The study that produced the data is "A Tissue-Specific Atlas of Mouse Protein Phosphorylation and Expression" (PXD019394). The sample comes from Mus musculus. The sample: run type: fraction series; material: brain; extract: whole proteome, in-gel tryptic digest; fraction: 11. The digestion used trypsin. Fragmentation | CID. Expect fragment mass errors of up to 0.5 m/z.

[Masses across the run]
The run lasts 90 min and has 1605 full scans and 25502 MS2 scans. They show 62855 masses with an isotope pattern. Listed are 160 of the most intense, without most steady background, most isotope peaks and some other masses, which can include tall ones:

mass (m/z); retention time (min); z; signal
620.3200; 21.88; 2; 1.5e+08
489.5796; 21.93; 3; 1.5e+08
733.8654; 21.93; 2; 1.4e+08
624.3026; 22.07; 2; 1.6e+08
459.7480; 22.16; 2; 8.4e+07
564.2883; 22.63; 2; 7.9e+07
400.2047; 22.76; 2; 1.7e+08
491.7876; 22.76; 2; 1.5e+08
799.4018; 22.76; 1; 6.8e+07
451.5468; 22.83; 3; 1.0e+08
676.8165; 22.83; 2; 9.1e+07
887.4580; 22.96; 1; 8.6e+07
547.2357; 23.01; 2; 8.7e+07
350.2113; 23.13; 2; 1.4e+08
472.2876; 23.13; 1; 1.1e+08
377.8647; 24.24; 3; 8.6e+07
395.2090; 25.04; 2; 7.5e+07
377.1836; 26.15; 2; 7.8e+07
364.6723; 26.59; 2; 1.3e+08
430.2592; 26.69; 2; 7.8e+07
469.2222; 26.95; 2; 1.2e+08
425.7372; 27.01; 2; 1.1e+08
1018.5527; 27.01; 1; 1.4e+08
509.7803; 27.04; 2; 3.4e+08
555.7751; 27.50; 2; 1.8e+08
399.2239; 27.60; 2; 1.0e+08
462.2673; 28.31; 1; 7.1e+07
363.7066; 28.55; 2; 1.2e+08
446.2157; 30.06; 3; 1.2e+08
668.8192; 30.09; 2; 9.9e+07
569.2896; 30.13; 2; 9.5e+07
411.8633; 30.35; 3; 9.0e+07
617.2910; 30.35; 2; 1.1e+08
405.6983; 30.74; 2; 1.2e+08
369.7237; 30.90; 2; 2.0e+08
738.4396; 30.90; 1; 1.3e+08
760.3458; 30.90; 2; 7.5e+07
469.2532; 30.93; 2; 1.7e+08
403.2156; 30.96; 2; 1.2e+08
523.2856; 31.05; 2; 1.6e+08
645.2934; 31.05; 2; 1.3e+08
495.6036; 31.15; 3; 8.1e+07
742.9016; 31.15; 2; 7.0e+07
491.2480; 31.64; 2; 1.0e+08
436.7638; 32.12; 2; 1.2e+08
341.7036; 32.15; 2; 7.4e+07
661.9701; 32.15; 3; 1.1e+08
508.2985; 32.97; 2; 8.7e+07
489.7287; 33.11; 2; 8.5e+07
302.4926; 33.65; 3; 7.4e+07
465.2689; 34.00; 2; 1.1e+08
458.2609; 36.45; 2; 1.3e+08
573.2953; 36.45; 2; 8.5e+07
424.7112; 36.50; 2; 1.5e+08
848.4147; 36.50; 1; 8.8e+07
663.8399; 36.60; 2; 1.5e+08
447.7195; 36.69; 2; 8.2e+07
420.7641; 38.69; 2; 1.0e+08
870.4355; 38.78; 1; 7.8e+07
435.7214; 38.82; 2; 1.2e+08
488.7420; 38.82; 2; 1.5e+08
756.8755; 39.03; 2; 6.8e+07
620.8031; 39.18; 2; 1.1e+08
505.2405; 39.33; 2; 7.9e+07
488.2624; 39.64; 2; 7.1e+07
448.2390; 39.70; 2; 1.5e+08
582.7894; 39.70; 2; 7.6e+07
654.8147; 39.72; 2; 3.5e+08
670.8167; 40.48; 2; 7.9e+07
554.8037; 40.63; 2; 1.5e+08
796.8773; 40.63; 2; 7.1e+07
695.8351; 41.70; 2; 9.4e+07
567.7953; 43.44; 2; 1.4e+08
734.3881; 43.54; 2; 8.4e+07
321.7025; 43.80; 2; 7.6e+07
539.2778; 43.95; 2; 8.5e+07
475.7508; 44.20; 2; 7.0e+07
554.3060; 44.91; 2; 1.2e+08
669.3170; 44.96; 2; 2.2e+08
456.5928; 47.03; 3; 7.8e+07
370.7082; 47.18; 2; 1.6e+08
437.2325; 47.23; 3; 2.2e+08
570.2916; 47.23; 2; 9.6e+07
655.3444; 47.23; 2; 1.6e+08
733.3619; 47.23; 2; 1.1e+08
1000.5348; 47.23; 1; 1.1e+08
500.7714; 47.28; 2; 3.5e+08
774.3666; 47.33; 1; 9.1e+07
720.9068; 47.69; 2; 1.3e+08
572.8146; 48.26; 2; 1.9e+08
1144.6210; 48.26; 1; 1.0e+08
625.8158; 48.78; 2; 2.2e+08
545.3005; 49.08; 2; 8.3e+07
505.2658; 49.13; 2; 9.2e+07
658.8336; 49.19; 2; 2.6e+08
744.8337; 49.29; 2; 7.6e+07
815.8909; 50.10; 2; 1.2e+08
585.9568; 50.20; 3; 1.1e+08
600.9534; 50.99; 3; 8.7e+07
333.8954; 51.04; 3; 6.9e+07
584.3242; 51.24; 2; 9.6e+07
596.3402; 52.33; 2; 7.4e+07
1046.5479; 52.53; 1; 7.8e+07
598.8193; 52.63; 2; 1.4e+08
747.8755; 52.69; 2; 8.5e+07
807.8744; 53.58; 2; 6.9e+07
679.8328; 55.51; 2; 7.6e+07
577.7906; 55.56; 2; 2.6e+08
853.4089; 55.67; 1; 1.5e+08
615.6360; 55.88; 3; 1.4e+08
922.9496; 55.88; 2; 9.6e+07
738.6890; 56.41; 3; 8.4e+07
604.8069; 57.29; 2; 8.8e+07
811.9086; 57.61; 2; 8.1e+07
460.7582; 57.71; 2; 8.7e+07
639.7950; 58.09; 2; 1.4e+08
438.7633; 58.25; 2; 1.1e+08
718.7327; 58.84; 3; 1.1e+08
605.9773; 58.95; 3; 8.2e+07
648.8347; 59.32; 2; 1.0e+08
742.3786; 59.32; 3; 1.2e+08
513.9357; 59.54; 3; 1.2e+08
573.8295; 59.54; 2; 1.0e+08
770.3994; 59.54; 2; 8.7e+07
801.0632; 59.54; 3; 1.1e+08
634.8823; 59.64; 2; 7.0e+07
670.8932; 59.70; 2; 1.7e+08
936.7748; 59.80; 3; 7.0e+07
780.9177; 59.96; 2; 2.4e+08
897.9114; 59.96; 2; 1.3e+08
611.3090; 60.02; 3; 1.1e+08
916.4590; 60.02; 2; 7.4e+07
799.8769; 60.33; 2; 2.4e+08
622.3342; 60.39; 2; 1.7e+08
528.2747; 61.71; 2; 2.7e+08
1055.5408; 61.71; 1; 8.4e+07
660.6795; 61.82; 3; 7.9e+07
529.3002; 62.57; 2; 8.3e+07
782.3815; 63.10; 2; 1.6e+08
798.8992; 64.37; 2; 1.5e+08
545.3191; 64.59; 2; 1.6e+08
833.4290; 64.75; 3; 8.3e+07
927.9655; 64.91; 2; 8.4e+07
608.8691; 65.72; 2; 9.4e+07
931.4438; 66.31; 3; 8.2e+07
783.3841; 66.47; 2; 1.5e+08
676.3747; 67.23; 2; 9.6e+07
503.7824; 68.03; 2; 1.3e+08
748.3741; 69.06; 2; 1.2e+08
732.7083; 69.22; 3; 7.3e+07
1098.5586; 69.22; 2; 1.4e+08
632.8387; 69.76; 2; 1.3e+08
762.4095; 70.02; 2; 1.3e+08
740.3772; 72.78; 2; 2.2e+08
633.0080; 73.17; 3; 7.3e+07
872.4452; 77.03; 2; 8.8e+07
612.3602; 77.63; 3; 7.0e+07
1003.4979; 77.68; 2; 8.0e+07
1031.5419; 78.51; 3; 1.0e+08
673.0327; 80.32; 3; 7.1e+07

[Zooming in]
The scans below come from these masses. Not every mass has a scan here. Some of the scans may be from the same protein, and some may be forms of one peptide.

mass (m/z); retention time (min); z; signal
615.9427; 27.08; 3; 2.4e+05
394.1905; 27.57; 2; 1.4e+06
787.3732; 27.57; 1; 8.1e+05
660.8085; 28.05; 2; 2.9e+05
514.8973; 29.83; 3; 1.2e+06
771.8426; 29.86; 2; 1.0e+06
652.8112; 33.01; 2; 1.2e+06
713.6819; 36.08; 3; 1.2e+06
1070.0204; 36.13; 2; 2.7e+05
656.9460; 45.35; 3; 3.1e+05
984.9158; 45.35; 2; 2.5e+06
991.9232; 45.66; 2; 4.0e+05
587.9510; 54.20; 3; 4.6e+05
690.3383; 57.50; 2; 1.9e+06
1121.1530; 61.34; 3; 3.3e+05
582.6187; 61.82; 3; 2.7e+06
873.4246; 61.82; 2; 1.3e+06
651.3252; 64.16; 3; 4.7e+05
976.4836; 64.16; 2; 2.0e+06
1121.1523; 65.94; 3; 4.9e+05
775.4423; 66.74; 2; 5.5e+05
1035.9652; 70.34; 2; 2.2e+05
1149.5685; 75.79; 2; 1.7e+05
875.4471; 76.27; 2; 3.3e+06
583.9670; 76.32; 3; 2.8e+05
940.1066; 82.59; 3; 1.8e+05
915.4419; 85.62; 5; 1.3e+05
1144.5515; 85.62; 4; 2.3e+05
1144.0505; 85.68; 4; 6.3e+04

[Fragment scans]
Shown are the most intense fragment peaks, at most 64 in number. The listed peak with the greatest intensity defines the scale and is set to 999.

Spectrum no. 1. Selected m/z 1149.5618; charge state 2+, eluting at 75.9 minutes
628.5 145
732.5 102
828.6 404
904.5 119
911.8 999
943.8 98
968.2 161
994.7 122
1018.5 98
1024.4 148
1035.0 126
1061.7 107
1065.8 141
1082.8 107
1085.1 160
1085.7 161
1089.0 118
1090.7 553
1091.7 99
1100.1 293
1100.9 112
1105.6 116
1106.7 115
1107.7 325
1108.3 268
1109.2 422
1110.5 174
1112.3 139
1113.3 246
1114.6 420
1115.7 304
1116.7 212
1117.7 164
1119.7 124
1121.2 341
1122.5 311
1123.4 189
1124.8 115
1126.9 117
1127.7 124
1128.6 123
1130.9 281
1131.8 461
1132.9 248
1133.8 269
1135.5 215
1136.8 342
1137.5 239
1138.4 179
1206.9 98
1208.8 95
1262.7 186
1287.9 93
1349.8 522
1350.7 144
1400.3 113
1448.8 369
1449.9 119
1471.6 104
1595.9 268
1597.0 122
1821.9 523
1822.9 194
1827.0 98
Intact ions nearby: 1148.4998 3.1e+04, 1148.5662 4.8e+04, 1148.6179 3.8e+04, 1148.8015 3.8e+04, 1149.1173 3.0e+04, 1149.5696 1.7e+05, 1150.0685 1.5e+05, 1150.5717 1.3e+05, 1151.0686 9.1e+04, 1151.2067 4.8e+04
Fragment matches: 628.5 y5 | 828.6 y7 | 1090.7 y9 | 1262.7 y11 | 1349.8 y12 | 1448.8 y13 | 1595.9 y14 | 1821.9 y16 | 911.8 y16 2+ | 968.2 y17 2+ | 1085.1 y19 2+ | 1208.8 b11 | 1827.0 b16 | 1018.5 b9-H2O | 1091.7 y9 iso1 | 1350.7 y12 iso1 | 1449.9 y13 iso1 | 1597.0 y14 iso1 | 1822.9 y16 iso1
First choice: ESFLPEFVSGDFDSIRPEVK
Est. probability: 0.90
Protein: Thiamine pyrophosphokinase 1 (Tpk1, Q9R0M5)

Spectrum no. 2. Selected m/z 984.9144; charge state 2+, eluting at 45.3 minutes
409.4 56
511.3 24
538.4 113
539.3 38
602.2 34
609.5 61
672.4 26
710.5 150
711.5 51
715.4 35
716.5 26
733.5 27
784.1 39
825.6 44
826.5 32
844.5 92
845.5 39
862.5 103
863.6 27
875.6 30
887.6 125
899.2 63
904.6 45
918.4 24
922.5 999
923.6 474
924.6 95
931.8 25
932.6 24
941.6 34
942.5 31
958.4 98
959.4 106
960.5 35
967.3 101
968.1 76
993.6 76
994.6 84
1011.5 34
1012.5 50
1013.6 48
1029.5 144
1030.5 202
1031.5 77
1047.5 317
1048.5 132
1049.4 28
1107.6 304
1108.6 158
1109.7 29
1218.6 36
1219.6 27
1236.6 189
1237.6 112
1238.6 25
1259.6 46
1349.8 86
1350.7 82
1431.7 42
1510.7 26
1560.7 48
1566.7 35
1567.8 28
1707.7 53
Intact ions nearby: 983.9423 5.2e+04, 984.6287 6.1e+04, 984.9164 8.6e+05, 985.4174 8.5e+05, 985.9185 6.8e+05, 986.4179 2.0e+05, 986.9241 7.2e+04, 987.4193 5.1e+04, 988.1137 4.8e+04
Fragment matches: 409.4 y3 | 538.4 y4 | 609.5 y5 | 710.5 y6 | 825.6 y7 | 922.5 y8 | 993.6 y9 | 1107.6 y10 | 1236.6 y11 | 1349.8 y12 | 1566.7 y14 | 784.1 y14 2+ | 733.5 b7 | 862.5 b8 | 1047.5 b10 | 1259.6 b12 | 1431.7 b14 | 1560.7 b15 | 1707.7 b16 | 904.6 y8-H2O | 1218.6 y11-H2O | 602.2 b6-H2O | 715.4 b7-H2O | 844.5 b8-H2O | 958.4 b9-H2O | 959.4 b9-NH3 | 1029.5 b10-H2O | 1030.5 b10-NH3 | 539.3 y4 iso1 | 711.5 y6 iso1 | 845.5 b8-H2O iso1 | 863.6 b8 iso1 | 923.6 y8 iso1 | 960.5 b9-NH3 iso1 | 1031.5 b10-NH3 iso1 | 1048.5 b10 iso1 | 1108.6 y10 iso1 | 1237.6 y11 iso1 | 1350.7 y12 iso1 | 1567.8 y14 iso1
First choice: TADDGC[Carbamidomethyl]LENAPDTAEFSR
Est. probability: 0.99
Protein: Neuroendocrine protein 7B2 (Scg5, P12961)

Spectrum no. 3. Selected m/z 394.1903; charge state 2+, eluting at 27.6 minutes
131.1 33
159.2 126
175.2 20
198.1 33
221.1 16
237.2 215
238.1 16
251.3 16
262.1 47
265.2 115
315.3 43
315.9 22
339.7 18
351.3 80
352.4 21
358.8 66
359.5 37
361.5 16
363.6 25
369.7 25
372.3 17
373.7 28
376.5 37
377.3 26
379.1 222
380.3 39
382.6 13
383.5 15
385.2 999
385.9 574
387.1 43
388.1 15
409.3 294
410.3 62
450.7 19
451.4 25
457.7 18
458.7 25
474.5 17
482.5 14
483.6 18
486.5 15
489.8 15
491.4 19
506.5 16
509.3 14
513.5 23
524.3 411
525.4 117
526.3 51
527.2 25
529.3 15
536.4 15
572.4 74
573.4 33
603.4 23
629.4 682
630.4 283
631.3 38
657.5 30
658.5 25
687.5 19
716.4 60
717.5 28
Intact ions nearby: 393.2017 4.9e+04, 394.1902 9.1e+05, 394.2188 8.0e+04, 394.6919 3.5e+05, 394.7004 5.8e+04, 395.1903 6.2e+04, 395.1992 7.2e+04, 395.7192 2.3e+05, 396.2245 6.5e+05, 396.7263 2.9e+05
Fragment matches: 175.2 y1 | 262.1 y2 | 409.3 y3 | 572.4 y4 | 629.4 y5 | 315.3 y5 2+ | 716.4 y6 | 358.8 y6 2+ | 159.2 b2 | 379.1 b4 | 526.3 b5 | 198.1 b3-H2O | 131.1 a2 | 351.3 a4 | 385.2 precursor-H2O 2+ | 380.3 b4 iso1 | 410.3 y3 iso1 | 573.4 y4 iso1 | 630.4 y5 iso1 | 717.5 y6 iso1
First choice: ASGYFSR
Est. probability: 0.99
Protein: Serine hydrolase RBBP9 (Rbbp9, O88851)

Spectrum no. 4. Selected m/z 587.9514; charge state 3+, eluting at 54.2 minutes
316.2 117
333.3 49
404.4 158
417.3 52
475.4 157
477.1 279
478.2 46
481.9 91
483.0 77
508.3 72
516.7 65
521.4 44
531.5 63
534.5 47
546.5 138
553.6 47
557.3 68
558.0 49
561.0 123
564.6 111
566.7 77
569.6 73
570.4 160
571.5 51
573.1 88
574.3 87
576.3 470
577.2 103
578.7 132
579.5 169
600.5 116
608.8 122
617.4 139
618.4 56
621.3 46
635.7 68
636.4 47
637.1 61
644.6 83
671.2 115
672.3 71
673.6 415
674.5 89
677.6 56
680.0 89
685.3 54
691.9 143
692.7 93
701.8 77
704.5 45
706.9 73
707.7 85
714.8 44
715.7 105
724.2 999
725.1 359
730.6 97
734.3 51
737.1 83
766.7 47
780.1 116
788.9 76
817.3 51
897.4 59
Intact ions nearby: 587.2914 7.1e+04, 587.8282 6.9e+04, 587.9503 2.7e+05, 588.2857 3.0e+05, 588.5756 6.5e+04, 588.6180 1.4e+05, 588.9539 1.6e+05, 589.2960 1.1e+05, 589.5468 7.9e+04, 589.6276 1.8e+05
Fragment matches: 333.3 y3 | 404.4 y4 | 475.4 y5 | 546.5 y6 | 617.4 y7 | 730.6 y8 | 673.6 y13 2+ | 724.2 y14 2+ | 316.2 b2 | 417.3 b3 | 677.6 b5 | 608.8 b10 2+ | 644.6 b11 2+ | 680.0 b12 2+ | 564.6 b9-H2O 2+ | 618.4 y7 iso1
First choice: WETPYM[Oxidation]HALAAAAASR
Est. probability: 0.99
Protein: Guanidinoacetate N-methyltransferase (Gamt, O35969)

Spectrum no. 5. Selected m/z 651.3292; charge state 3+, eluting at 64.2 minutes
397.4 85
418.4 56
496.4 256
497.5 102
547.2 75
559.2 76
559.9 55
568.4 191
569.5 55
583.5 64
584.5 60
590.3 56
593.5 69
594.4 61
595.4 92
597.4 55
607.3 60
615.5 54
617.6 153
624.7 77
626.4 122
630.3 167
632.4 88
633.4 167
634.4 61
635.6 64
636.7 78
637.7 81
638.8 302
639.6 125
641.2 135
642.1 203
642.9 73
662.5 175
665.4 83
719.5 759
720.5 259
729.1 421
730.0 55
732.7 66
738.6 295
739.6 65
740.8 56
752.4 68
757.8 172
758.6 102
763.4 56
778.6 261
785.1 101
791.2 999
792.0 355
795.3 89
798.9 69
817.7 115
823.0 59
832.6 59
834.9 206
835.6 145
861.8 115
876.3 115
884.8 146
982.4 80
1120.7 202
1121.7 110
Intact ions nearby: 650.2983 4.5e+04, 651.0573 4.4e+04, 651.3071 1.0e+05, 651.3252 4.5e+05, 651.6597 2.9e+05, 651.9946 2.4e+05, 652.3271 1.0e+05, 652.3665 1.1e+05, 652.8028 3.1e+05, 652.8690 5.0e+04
Fragment matches: 418.4 y3 | 662.5 y5 | 719.5 y6 | 832.6 y7 | 568.4 y10 2+ | 729.1 y13 2+ | 778.6 y14 2+ | 884.8 y16 2+ | 397.4 b4 | 496.4 b5 | 583.5 b6 | 817.7 b8 | 1120.7 b11 | 617.6 b12 2+ | 636.7 b7-H2O | 497.5 b5 iso1 | 720.5 y6 iso1 | 1121.7 b11 iso1
First choice: ALVLVSAYTSDLGDENER
Est. probability: 0.99
Protein: Serine hydrolase RBBP9 (Rbbp9, O88851)

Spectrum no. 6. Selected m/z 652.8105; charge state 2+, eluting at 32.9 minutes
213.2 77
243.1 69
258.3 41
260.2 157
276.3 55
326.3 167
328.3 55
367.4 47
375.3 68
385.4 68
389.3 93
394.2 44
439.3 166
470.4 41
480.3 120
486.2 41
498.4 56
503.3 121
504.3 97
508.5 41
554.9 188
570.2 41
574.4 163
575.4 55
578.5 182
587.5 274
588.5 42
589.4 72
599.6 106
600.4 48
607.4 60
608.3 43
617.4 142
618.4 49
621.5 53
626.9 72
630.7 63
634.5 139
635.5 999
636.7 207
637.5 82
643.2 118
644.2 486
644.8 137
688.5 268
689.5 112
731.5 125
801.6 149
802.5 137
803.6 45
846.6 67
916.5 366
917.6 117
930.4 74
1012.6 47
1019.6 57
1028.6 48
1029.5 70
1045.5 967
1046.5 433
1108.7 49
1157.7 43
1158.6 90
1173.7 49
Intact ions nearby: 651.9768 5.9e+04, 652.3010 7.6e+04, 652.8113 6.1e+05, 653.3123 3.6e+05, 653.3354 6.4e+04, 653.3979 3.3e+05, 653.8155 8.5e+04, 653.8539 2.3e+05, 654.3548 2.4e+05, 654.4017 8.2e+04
Fragment matches: 276.3 y2 | 375.3 y3 | 503.3 y4 | 574.4 y5 | 688.5 y6 | 801.6 y7 | 916.5 y8 | 1045.5 y9 | 1173.7 y10 | 587.5 y10 2+ | 260.2 b2 | 389.3 b3 | 617.4 b5 | 930.4 b8 | 1029.5 b9 | 1158.6 b10 | 258.3 y2-H2O | 1028.6 y9-NH3 | 578.5 y10-H2O 2+ | 243.1 b2-NH3 | 486.2 b4-H2O | 1012.6 b9-NH3 | 589.4 a5 | 644.2 precursor-H2O 2+ | 575.4 y5 iso1 | 618.4 b5 iso1 | 689.5 y6 iso1 | 917.6 y8 iso1 | 1046.5 y9 iso1
First choice: MQEDLNAQVEK
Est. probability: 0.99
Protein: Selenoprotein S (Selenos, Q9BCZ4)

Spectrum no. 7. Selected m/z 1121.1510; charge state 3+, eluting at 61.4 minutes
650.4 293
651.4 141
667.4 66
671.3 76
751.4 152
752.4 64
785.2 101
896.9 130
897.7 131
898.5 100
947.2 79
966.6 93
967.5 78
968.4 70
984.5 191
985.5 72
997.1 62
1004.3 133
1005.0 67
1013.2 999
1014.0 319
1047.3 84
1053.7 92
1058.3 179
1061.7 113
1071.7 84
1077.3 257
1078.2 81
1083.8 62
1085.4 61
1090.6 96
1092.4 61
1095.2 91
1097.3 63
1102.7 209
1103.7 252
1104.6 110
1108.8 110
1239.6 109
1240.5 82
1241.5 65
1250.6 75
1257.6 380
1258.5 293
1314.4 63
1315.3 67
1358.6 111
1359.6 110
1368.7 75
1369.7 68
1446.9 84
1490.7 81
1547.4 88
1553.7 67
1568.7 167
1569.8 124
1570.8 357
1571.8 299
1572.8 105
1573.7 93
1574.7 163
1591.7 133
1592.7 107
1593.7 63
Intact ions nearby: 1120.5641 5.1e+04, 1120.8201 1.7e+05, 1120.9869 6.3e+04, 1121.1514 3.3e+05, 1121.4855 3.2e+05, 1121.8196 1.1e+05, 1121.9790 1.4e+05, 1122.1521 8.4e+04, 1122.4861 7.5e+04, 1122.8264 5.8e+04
Fragment matches: 1368.7 y12 | 896.9 y16 2+ | 1097.3 y29 3+ | 751.4 b7 | 1568.7 b14 | 997.1 b18 2+ | 1004.3 y18 2+ or b27-H2O 3+ | 1061.7 y19 2+ or b19 2+ | 1239.6 y11 or b11 | 752.4 b7 iso1 | 1369.7 y12 iso1 | 1569.8 b14 iso1
First choice: APKPEDIDEEDDDVPDLVEN[Deamidated]FDEASKNEAN via the M+1 peak
Est. probability: 0.25
Competing matches: APKPEDIDEEDDDVPDLVENFDEASKN[Deamidated]EAN via the M+1 peak (prob. 0.10); APKPEDIDEEDDDVPDLVEN[Deamidated]FDEASKN[Deamidated]EAN (prob. 0.05)
The 1 Da shift has two readings: isotope or deamidation.
Protein: Transcription factor BTF3 homolog 4 (Btf3l4, Q9CQH7), if the peptide is right

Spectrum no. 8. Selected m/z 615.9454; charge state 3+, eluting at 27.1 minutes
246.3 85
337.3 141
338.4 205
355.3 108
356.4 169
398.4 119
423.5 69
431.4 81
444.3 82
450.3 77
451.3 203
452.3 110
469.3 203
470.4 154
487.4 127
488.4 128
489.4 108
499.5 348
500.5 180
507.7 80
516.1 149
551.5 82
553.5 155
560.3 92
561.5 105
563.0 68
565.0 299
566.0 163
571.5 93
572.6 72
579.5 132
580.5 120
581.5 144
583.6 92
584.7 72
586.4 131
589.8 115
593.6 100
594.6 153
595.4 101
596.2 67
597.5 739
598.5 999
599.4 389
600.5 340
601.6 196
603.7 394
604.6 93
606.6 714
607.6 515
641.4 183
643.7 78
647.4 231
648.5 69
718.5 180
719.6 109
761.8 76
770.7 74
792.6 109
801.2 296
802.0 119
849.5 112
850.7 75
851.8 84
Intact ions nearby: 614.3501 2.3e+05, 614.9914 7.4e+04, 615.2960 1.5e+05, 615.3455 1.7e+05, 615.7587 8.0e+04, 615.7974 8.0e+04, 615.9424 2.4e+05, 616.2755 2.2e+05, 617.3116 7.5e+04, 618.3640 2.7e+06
Fragment matches: 246.3 y2 | 560.3 y5 | 647.4 y6 | 718.5 y7 | 849.5 y8 | 603.7 y11 2+ | 641.4 b5 | 499.5 b8 2+ | 565.0 b9 2+ | 643.7 b11 2+ | 801.2 b14 2+ | 648.5 y6 iso1 | 719.6 y7 iso1
First choice: M[Oxidation]RHEAPMQMASAQDAR
Est. probability: 0.70
Competing matches: MRHEAPM[Oxidation]QMASAQDAR (prob. 0.20)
The site of the modification is ambiguous.
Protein: Ras-related protein Rab-3C (Rab3c, P62823)

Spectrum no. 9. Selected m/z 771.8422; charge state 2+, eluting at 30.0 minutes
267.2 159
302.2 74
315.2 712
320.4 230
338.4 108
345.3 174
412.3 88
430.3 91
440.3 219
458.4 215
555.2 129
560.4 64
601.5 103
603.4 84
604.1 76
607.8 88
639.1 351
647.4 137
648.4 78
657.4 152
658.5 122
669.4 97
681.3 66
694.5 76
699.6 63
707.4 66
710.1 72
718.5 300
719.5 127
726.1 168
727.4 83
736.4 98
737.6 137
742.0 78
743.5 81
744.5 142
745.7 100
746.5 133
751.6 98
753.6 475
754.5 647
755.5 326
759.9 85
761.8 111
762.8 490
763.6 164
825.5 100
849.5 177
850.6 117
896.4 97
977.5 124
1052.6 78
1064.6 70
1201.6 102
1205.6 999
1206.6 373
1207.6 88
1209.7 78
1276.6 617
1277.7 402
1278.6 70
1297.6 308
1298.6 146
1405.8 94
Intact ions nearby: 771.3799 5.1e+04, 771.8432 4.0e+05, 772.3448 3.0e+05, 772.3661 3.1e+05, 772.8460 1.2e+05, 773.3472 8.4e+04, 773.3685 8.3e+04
Fragment matches: 560.4 y5 | 647.4 y6 | 718.5 y7 | 849.5 y8 | 977.5 y9 | 1205.6 y11 | 603.4 y11 2+ | 1276.6 y12 | 639.1 y12 2+ | 1405.8 y13 | 267.2 b2 | 338.4 b3 | 825.5 b7 | 896.4 b8 | 1297.6 b12 | 762.8 precursor-H2O 2+ | 719.5 y7 iso1 | 850.6 y8 iso1 | 1206.6 y11 iso1 | 1277.7 y12 iso1 | 1298.6 b12 iso1
First choice: HEAPMQMASAQDAR
Est. probability: 0.99
Protein: Ras-related protein Rab-3C (Rab3c, P62823)

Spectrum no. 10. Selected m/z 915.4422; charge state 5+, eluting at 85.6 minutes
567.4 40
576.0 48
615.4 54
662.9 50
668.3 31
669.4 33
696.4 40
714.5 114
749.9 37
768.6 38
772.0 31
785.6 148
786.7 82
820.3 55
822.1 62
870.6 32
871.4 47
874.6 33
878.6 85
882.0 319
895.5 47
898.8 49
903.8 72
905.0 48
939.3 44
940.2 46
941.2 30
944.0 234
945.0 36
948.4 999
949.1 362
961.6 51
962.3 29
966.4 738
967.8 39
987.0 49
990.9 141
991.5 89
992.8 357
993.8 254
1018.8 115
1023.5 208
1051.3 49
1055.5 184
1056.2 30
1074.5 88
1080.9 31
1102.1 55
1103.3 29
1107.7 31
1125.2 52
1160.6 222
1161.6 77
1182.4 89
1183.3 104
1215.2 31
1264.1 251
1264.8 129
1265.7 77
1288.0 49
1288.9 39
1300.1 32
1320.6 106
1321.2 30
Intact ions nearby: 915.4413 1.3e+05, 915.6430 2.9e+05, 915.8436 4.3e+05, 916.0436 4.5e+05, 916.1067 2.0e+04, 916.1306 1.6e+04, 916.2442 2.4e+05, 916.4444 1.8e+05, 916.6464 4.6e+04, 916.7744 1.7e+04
Fragment matches: 944.0 y15 2+ | 992.8 y16 2+ | 1074.5 y17 2+ | 1182.4 y19 2+ | 615.4 b5 | 714.5 b6 | 785.6 b7 | 696.4 b6-H2O | 1264.1 y20 2+ or y32 3+ | 1320.6 y21 2+ or y34 3+ | 786.7 b7 iso1
First choice: GLWEEVAPTLPDGHFDGILYDTYPLSEEAWHTHQFNFIK
Est. probability: 0.90
Protein: Guanidinoacetate N-methyltransferase (Gamt, O35969)

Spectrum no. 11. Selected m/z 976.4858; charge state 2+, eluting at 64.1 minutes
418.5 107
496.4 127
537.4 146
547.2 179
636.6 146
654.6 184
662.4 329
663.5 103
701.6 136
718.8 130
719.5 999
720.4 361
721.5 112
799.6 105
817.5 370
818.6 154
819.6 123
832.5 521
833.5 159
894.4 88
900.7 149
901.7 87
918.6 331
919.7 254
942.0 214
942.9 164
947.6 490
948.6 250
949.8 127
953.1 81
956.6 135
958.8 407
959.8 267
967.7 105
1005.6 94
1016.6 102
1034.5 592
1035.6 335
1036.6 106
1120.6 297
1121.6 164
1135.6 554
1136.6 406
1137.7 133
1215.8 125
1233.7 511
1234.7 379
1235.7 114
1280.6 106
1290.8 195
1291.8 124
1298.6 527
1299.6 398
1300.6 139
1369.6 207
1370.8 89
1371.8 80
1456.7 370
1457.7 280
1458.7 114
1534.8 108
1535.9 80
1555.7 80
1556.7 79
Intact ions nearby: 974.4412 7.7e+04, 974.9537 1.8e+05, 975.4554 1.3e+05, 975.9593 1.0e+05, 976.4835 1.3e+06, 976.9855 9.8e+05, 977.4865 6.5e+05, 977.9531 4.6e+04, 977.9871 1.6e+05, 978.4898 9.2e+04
The same neutral mass as scan 5, in a different charge state and at about the same time. Recurring here: scan 5's b5, b8, b11, y5, y6 and y7.
Fragment matches: 547.2 y4 | 662.4 y5 | 719.5 y6 | 832.5 y7 | 947.6 y8 | 1034.5 y9 | 1135.6 y10 | 1298.6 y11 | 1369.6 y12 | 1456.7 y13 | 1555.7 y14 | 496.4 b5 | 654.6 b7 | 817.5 b8 | 918.6 b9 | 1005.6 b10 | 1120.6 b11 | 1233.7 b12 | 1290.8 b13 | 1534.8 b15 | 636.6 b7-H2O | 799.6 b8-H2O | 1215.8 b12-H2O | 967.7 precursor-H2O 2+ | 663.5 y5 iso1 | 720.4 y6 iso1 | 818.6 b8 iso1 | 833.5 y7 iso1 | 948.6 y8 iso1 | 1035.6 y9 iso1 | 1121.6 b11 iso1 | 1136.6 y10 iso1 | 1234.7 b12 iso1 | 1291.8 b13 iso1 | 1299.6 y11 iso1 | 1370.8 y12 iso1 | 1457.7 y13 iso1 | 1535.9 b15 iso1 | 1556.7 y14 iso1
First choice: ALVLVSAYTSDLGDENER
Est. probability: 0.99
Protein: Serine hydrolase RBBP9 (Rbbp9, O88851)

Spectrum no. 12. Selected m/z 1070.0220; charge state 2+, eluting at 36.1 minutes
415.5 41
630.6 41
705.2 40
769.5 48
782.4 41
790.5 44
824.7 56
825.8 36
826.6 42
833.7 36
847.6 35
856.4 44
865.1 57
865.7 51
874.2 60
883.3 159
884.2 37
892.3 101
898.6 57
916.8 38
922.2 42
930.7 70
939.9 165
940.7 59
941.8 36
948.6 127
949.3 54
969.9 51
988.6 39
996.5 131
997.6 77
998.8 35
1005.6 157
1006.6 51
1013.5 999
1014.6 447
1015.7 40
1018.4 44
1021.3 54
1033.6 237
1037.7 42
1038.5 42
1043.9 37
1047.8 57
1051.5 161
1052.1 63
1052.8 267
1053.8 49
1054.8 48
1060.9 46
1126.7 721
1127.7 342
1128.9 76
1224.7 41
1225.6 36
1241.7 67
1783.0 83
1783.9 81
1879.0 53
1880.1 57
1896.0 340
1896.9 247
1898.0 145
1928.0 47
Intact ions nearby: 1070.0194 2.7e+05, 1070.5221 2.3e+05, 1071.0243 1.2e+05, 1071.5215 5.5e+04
Fragment matches: 1126.7 y12 | 1241.7 y13 | 769.5 b7 | 1013.5 b9 | 1783.0 b18 | 892.3 b18 2+ | 1896.0 b19 | 948.6 b19 2+ | 1052.8 y11-NH3 | 996.5 b9-NH3 | 1879.0 b19-NH3 | 997.6 b9-NH3 iso1 | 1014.6 b9 iso1 | 1053.8 y11-NH3 iso1 | 1127.7 y12 iso1 | 1783.9 b18 iso1 | 1880.1 b19-NH3 iso1 | 1896.9 b19 iso1
First choice: NSGRPQEEDGPGPSTSSVIPK
Est. probability: 0.99
Protein: Selenoprotein S (Selenos, Q9BCZ4)

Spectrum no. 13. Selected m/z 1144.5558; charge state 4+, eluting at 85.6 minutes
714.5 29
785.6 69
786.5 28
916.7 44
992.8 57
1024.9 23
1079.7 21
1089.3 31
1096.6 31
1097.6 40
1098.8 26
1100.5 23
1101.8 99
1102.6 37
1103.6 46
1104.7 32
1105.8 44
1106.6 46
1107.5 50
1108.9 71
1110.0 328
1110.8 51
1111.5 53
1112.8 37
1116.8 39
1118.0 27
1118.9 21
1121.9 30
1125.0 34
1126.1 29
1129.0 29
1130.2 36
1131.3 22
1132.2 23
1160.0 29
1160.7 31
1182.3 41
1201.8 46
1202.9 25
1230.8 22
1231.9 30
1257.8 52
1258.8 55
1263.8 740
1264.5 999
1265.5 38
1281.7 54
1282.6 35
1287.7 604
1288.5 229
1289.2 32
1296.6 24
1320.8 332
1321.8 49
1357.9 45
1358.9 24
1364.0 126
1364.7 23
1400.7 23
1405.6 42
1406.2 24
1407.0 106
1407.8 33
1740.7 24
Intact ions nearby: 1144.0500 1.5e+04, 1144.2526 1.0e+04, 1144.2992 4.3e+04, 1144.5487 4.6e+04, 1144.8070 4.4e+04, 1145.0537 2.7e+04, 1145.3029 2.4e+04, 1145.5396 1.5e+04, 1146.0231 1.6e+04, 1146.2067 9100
Fragment matches: 1264.5 y20 2+ | 1287.7 y33 3+ | 1364.0 y35 3+ | 1407.0 y36 3+ | 714.5 b6 | 1096.6 b10 | 1320.8 y21 2+ or y34 3+
First choice: GLWEEVAPTLPDGHFDGILYDTYPLSEEAWHTHQFN[Deamidated]FIK via the M+1 peak
Est. probability: 0.50
Competing matches: GLWEEVAPTLPDGHFDGILYDTYPLSEEAWHTHQFNFIK via the M+2 peak (prob. 0.30); GLWEEVAPTLPDGHFDGILYDTYPLSEEAWHTHQ[Deamidated]FNFIK via the M+1 peak (prob. 0.10)
The 1 Da shift has two readings: isotope or deamidation.
Protein: Guanidinoacetate N-methyltransferase (Gamt, O35969)

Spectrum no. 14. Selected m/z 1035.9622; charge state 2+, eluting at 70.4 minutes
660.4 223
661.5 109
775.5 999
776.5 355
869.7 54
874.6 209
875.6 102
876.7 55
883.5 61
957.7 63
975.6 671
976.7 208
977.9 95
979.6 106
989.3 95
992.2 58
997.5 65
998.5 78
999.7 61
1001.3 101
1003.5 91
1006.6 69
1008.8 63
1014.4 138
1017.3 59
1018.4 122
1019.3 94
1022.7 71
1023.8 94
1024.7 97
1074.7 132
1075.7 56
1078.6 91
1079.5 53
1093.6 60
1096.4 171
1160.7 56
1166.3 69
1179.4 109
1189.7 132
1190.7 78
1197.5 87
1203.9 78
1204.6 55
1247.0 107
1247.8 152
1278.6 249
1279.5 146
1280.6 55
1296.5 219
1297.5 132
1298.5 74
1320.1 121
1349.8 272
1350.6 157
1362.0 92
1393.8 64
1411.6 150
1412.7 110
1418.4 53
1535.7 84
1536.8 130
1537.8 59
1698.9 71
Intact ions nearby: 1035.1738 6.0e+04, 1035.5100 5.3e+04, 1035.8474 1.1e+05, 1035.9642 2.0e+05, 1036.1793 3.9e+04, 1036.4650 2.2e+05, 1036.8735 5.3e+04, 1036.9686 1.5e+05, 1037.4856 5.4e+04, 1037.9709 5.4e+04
Fragment matches: 660.4 y6 | 775.5 y7 | 874.6 y8 | 975.6 y9 | 1074.7 y10 | 1189.7 y11 | 1349.8 y12 | 1535.7 y13 | 1698.9 y14 | 997.5 b7 | 1096.4 b8 | 1197.5 b9 | 1296.5 b10 | 1411.6 b11 | 957.7 y9-H2O | 1179.4 b9-H2O | 1278.6 b10-H2O | 661.5 y6 iso1 | 776.5 y7 iso1 | 875.6 y8 iso1 | 976.7 y9 iso1 | 1075.7 y10 iso1 | 1190.7 y11 iso1 | 1279.5 b10-H2O iso1 | 1297.5 b10 iso1 | 1350.6 y12 iso1 | 1412.7 b11 iso1
First choice: WGEYWC[Carbamidomethyl]DVTVN[Deamidated]GLDTVR
Est. probability: 0.98
Protein: Large ribosomal subunit protein bL9m (Mrpl9, Q99N94)

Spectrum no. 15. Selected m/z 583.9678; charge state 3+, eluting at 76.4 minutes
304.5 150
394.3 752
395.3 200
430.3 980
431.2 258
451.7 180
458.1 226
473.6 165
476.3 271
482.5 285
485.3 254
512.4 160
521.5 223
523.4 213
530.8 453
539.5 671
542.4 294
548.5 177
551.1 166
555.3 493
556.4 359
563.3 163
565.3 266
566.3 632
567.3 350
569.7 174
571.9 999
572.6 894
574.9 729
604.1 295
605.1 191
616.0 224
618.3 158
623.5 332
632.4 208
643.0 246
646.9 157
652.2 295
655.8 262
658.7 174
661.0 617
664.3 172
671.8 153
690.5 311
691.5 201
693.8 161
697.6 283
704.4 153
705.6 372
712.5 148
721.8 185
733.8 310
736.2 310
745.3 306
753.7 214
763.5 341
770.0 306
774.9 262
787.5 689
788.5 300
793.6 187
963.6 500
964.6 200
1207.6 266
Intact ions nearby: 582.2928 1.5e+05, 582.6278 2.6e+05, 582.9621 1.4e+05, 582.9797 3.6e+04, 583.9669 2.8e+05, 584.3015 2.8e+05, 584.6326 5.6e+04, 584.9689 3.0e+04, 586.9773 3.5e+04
Fragment matches: 430.3 y3 | 690.5 y5 | 787.5 y6 | 394.3 y6 2+ | 451.7 y7 2+ | 705.6 y12 2+ | 632.4 b6 | 963.6 b9 | 482.5 b9 2+ | 530.8 b10 2+ | 1207.6 b11 | 661.0 b12 2+ | 473.6 b9-H2O 2+ | 652.2 b12-H2O 2+ | 793.6 b14-H2O 2+ | 431.2 y3 iso1 | 788.5 y6 iso1 | 964.6 b9 iso1
First choice: IVQFGSTDDPFLPWK
Est. probability: 0.99
Protein: Serine hydrolase RBBP9 (Rbbp9, O88851)

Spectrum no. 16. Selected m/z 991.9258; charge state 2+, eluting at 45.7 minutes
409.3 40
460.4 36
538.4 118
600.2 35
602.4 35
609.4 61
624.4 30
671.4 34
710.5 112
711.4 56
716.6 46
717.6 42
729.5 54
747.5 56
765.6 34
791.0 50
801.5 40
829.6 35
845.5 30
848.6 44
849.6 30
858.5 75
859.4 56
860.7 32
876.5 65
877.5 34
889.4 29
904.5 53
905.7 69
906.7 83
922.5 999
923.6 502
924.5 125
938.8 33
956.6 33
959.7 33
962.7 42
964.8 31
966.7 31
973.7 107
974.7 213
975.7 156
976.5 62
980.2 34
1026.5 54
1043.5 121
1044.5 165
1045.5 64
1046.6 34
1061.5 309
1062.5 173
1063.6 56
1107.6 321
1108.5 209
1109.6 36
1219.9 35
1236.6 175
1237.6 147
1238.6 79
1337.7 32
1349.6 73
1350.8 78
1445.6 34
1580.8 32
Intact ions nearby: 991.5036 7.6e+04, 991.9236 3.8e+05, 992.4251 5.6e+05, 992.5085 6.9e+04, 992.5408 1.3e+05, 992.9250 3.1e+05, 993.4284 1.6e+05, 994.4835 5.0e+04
Against scan 2, this peptide measures about 14.02 Da heavier. The peaks in common include that scan's y3, y4, y5, y6, y8, y10, y11 and y12. Moved by the same mass, divided by the ion's charge: that scan's b8 to 876.5, b10 to 1061.5, b14 to 1445.6, y14 to 1580.8, y14 2+ to 791.0.
Fragment matches: 409.3 y3 | 538.4 y4 | 609.4 y5 | 710.5 y6 | 922.5 y8 | 1107.6 y10 | 1236.6 y11 | 1349.6 y12 | 1580.8 y14 | 791.0 y14 2+ | 876.5 b8 | 1061.5 b10 | 1445.6 b14 | 904.5 y8-H2O | 858.5 b8-H2O | 1043.5 b10-H2O | 1044.5 b10-NH3 | 711.4 y6 iso1 | 877.5 b8 iso1 | 923.6 y8 iso1 | 1045.5 b10-NH3 iso1 | 1062.5 b10 iso1 | 1108.5 y10 iso1 | 1237.6 y11 iso1 | 1350.8 y12 iso1
First choice: TADDGC[Propionamide]LENAPDTAEFSR
Est. probability: 0.90
Protein: Neuroendocrine protein 7B2 (Scg5, P12961)

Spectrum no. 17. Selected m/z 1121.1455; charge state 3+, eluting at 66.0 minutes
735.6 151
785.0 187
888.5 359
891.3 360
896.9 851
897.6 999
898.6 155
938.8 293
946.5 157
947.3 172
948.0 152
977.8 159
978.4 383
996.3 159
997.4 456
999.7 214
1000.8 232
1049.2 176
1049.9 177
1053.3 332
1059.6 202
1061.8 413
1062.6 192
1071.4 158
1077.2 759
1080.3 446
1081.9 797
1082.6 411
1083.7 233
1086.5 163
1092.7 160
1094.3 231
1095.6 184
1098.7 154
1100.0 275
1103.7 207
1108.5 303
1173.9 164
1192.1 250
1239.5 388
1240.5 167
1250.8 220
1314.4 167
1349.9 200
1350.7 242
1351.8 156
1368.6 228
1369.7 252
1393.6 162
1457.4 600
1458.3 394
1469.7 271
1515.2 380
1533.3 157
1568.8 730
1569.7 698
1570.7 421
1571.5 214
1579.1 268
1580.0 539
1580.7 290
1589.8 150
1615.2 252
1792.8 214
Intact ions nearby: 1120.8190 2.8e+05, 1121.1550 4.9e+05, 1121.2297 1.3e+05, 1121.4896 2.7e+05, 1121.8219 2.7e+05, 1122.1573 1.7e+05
Fragment matches: nothing assigned
First choice: not identified

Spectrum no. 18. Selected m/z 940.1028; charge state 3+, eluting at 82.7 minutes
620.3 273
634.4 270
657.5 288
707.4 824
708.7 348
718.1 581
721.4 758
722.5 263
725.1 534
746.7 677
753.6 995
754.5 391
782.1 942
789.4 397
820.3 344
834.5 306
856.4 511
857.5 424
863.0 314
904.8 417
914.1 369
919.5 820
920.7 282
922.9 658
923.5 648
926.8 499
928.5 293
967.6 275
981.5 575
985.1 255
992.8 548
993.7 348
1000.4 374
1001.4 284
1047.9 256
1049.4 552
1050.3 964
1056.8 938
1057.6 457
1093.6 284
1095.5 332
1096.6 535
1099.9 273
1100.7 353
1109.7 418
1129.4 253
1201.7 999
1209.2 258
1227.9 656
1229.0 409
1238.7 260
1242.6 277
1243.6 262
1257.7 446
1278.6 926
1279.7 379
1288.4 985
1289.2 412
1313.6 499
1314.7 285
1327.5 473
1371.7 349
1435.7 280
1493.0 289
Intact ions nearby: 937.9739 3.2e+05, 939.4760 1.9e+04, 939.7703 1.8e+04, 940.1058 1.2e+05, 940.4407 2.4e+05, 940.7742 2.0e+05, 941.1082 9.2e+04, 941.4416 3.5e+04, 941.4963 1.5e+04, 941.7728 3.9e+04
Fragment matches: 634.4 y5 | 721.4 y6 | 834.5 y7 | 981.5 y8 | 1109.7 y9 | 1238.7 y10 | 725.1 y12 2+ | 753.6 y13 2+ | 1129.4 b10 | 1242.6 b11 | 1313.6 b12 | 657.5 b12 2+ | 919.5 b17 2+ | 992.8 b18 2+ | 1049.4 b19 2+ | 1288.4 b23 2+ | 722.5 y6 iso1 | 1243.6 b11 iso1 | 1314.7 b12 iso1
First choice: AIHMALDC[Carbamidomethyl]C[Carbamidomethyl]GIAGPLEQFISDTC[Propionamide]PK
Est. probability: 0.35
Protein: CD9 antigen (Cd9, P40240), if the peptide is right

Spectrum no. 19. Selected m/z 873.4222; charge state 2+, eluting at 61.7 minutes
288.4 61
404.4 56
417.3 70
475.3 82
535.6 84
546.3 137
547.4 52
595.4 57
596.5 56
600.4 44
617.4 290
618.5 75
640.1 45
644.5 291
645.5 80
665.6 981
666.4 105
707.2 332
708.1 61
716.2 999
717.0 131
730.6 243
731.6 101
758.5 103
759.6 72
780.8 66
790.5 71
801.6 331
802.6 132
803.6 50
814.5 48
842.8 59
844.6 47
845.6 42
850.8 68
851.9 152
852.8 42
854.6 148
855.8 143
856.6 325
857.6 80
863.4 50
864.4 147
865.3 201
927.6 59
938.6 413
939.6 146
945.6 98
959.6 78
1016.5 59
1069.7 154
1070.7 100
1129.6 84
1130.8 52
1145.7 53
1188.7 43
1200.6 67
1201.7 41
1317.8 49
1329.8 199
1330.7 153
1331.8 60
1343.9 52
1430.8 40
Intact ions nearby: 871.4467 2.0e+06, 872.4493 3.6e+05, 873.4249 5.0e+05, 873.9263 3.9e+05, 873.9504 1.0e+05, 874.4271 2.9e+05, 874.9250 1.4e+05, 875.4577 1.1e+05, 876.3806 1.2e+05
Relative to scan 4, the neutral mass is about 16.00 Da lighter. The peaks in common include that scan's b3, y4, y5, y6, y7 and y8. Moved by the same mass, divided by the ion's charge: scan 4's y13 2+ to 665.6, y14 2+ to 716.2.
Fragment matches: 404.4 y4 | 475.3 y5 | 546.3 y6 | 617.4 y7 | 730.6 y8 | 801.6 y9 | 938.6 y10 | 1069.7 y11 | 535.6 y11 2+ | 1329.8 y13 | 665.6 y13 2+ | 1430.8 y14 | 716.2 y14 2+ | 417.3 b3 | 945.6 b7 | 1016.5 b8 | 1129.6 b9 | 1200.6 b10 | 600.4 y7-NH3 | 790.5 b6-H2O | 927.6 b7-H2O | 288.4 a2 | 707.2 y14-H2O 2+ or b13 2+ | 864.4 precursor-H2O 2+ | 547.4 y6 iso1 | 618.5 y7 iso1 | 731.6 y8 iso1 | 802.6 y9 iso1 | 939.6 y10 iso1 | 1070.7 y11 iso1 | 1201.7 b10 iso1 | 1330.7 y13 iso1
First choice: WETPYMHALAAAAASR
Est. probability: 0.99
Protein: Guanidinoacetate N-methyltransferase (Gamt, O35969)

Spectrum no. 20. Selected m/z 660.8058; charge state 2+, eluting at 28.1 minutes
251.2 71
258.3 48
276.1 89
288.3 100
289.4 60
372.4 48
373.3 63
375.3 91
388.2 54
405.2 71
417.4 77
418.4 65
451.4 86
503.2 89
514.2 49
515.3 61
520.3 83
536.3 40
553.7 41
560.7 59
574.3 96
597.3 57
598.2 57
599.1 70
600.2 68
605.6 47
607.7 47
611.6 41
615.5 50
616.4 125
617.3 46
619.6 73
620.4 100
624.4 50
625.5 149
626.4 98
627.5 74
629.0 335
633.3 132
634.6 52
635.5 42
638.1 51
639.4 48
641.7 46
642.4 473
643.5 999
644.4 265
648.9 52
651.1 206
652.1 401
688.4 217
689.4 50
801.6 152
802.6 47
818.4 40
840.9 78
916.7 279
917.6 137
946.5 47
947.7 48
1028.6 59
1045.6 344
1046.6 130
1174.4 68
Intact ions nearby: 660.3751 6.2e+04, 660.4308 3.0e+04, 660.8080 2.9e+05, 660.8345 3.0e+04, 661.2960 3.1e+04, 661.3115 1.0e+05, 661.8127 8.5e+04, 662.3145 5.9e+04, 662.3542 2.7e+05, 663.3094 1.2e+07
Compared with scan 6, the neutral mass is about 15.99 Da heavier. Shared peaks include that scan's y3, y5, y6, y7, y8 and y9. Shifted by that mass: that scan's b3 to 405.2, b5 to 633.3, b8 to 946.5.
Fragment matches: 375.3 y3 | 574.3 y5 | 688.4 y6 | 801.6 y7 | 916.7 y8 | 1045.6 y9 | 405.2 b3 | 520.3 b4 | 633.3 b5 | 818.4 b7 | 946.5 b8 | 388.2 b3-NH3 | 503.2 b4-NH3 | 615.5 b5-H2O | 616.4 b5-NH3 | 276.1 b2 or y2 | 652.1 precursor-H2O 2+ | 617.3 b5-NH3 iso1 | 689.4 y6 iso1 | 802.6 y7 iso1 | 917.6 y8 iso1 | 1046.6 y9 iso1
First choice: M[Oxidation]QEDLNAQVEK
Est. probability: 0.99
Protein: Selenoprotein S (Selenos, Q9BCZ4)

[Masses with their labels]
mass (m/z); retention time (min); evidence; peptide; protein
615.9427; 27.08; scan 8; M[Oxidation]RHEAPMQMASAQDAR (site uncertain); Rab3c
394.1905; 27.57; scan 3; ASGYFSR; Rbbp9
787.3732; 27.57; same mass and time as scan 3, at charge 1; ASGYFSR; Rbbp9
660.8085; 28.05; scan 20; M[Oxidation]QEDLNAQVEK; Selenos
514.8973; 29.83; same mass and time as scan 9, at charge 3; HEAPMQMASAQDAR; Rab3c
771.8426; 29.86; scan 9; HEAPMQMASAQDAR; Rab3c
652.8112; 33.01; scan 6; MQEDLNAQVEK; Selenos
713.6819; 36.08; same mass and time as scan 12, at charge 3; NSGRPQEEDGPGPSTSSVIPK; Selenos
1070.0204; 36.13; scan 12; NSGRPQEEDGPGPSTSSVIPK; Selenos
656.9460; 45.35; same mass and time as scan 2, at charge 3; TADDGC[Carbamidomethyl]LENAPDTAEFSR; Scg5
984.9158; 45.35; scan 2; TADDGC[Carbamidomethyl]LENAPDTAEFSR; Scg5
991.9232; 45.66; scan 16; TADDGC[Propionamide]LENAPDTAEFSR; Scg5
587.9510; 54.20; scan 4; WETPYM[Oxidation]HALAAAAASR; Gamt
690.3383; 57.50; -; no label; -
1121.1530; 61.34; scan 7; APKPEDIDEEDDDVPDLVEN[Deamidated]FDEASKNEAN via the M+1 peak (only a guess); Btf3l4, if the peptide is right
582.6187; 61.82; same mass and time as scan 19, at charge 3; WETPYMHALAAAAASR; Gamt
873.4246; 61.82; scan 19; WETPYMHALAAAAASR; Gamt
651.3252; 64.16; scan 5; ALVLVSAYTSDLGDENER; Rbbp9
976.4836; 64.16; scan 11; ALVLVSAYTSDLGDENER; Rbbp9
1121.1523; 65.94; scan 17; no label; -
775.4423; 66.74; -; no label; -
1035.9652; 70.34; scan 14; WGEYWC[Carbamidomethyl]DVTVN[Deamidated]GLDTVR; Mrpl9
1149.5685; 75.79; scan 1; ESFLPEFVSGDFDSIRPEVK; Tpk1
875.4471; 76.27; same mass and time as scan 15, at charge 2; IVQFGSTDDPFLPWK; Rbbp9
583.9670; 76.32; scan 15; IVQFGSTDDPFLPWK; Rbbp9
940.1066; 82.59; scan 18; AIHMALDC[Carbamidomethyl]C[Carbamidomethyl]GIAGPLEQFISDTC[Propionamide]PK (only a guess); Cd9, if the peptide is right
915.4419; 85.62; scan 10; GLWEEVAPTLPDGHFDGILYDTYPLSEEAWHTHQFNFIK; Gamt
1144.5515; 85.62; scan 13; GLWEEVAPTLPDGHFDGILYDTYPLSEEAWHTHQFN[Deamidated]FIK via the M+1 peak (uncertain); Gamt
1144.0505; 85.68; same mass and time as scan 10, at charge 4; GLWEEVAPTLPDGHFDGILYDTYPLSEEAWHTHQFNFIK; Gamt

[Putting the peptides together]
- Scans 3, 5, 11 and 15: 3 peptides of Serine hydrolase RBBP9 (Rbbp9, O88851). These scans cover residues 92-116 and 130-144 of its 186 residues.
- Scans 4, 10, 13 and 19: 2 peptides of Guanidinoacetate N-methyltransferase (Gamt, O35969). These scans cover residues 45-60 and 115-153 of its 236 residues.
- Scans 6, 12 and 20: 2 peptides of Selenoprotein S (Selenos, Q9BCZ4). These scans cover residues 89-99 and 131-151 of its 190 residues.
- Scans 8 and 9: 2 peptides of Ras-related protein Rab-3C (Rab3c, P62823). These scans cover residues 1-16 of its 227 residues.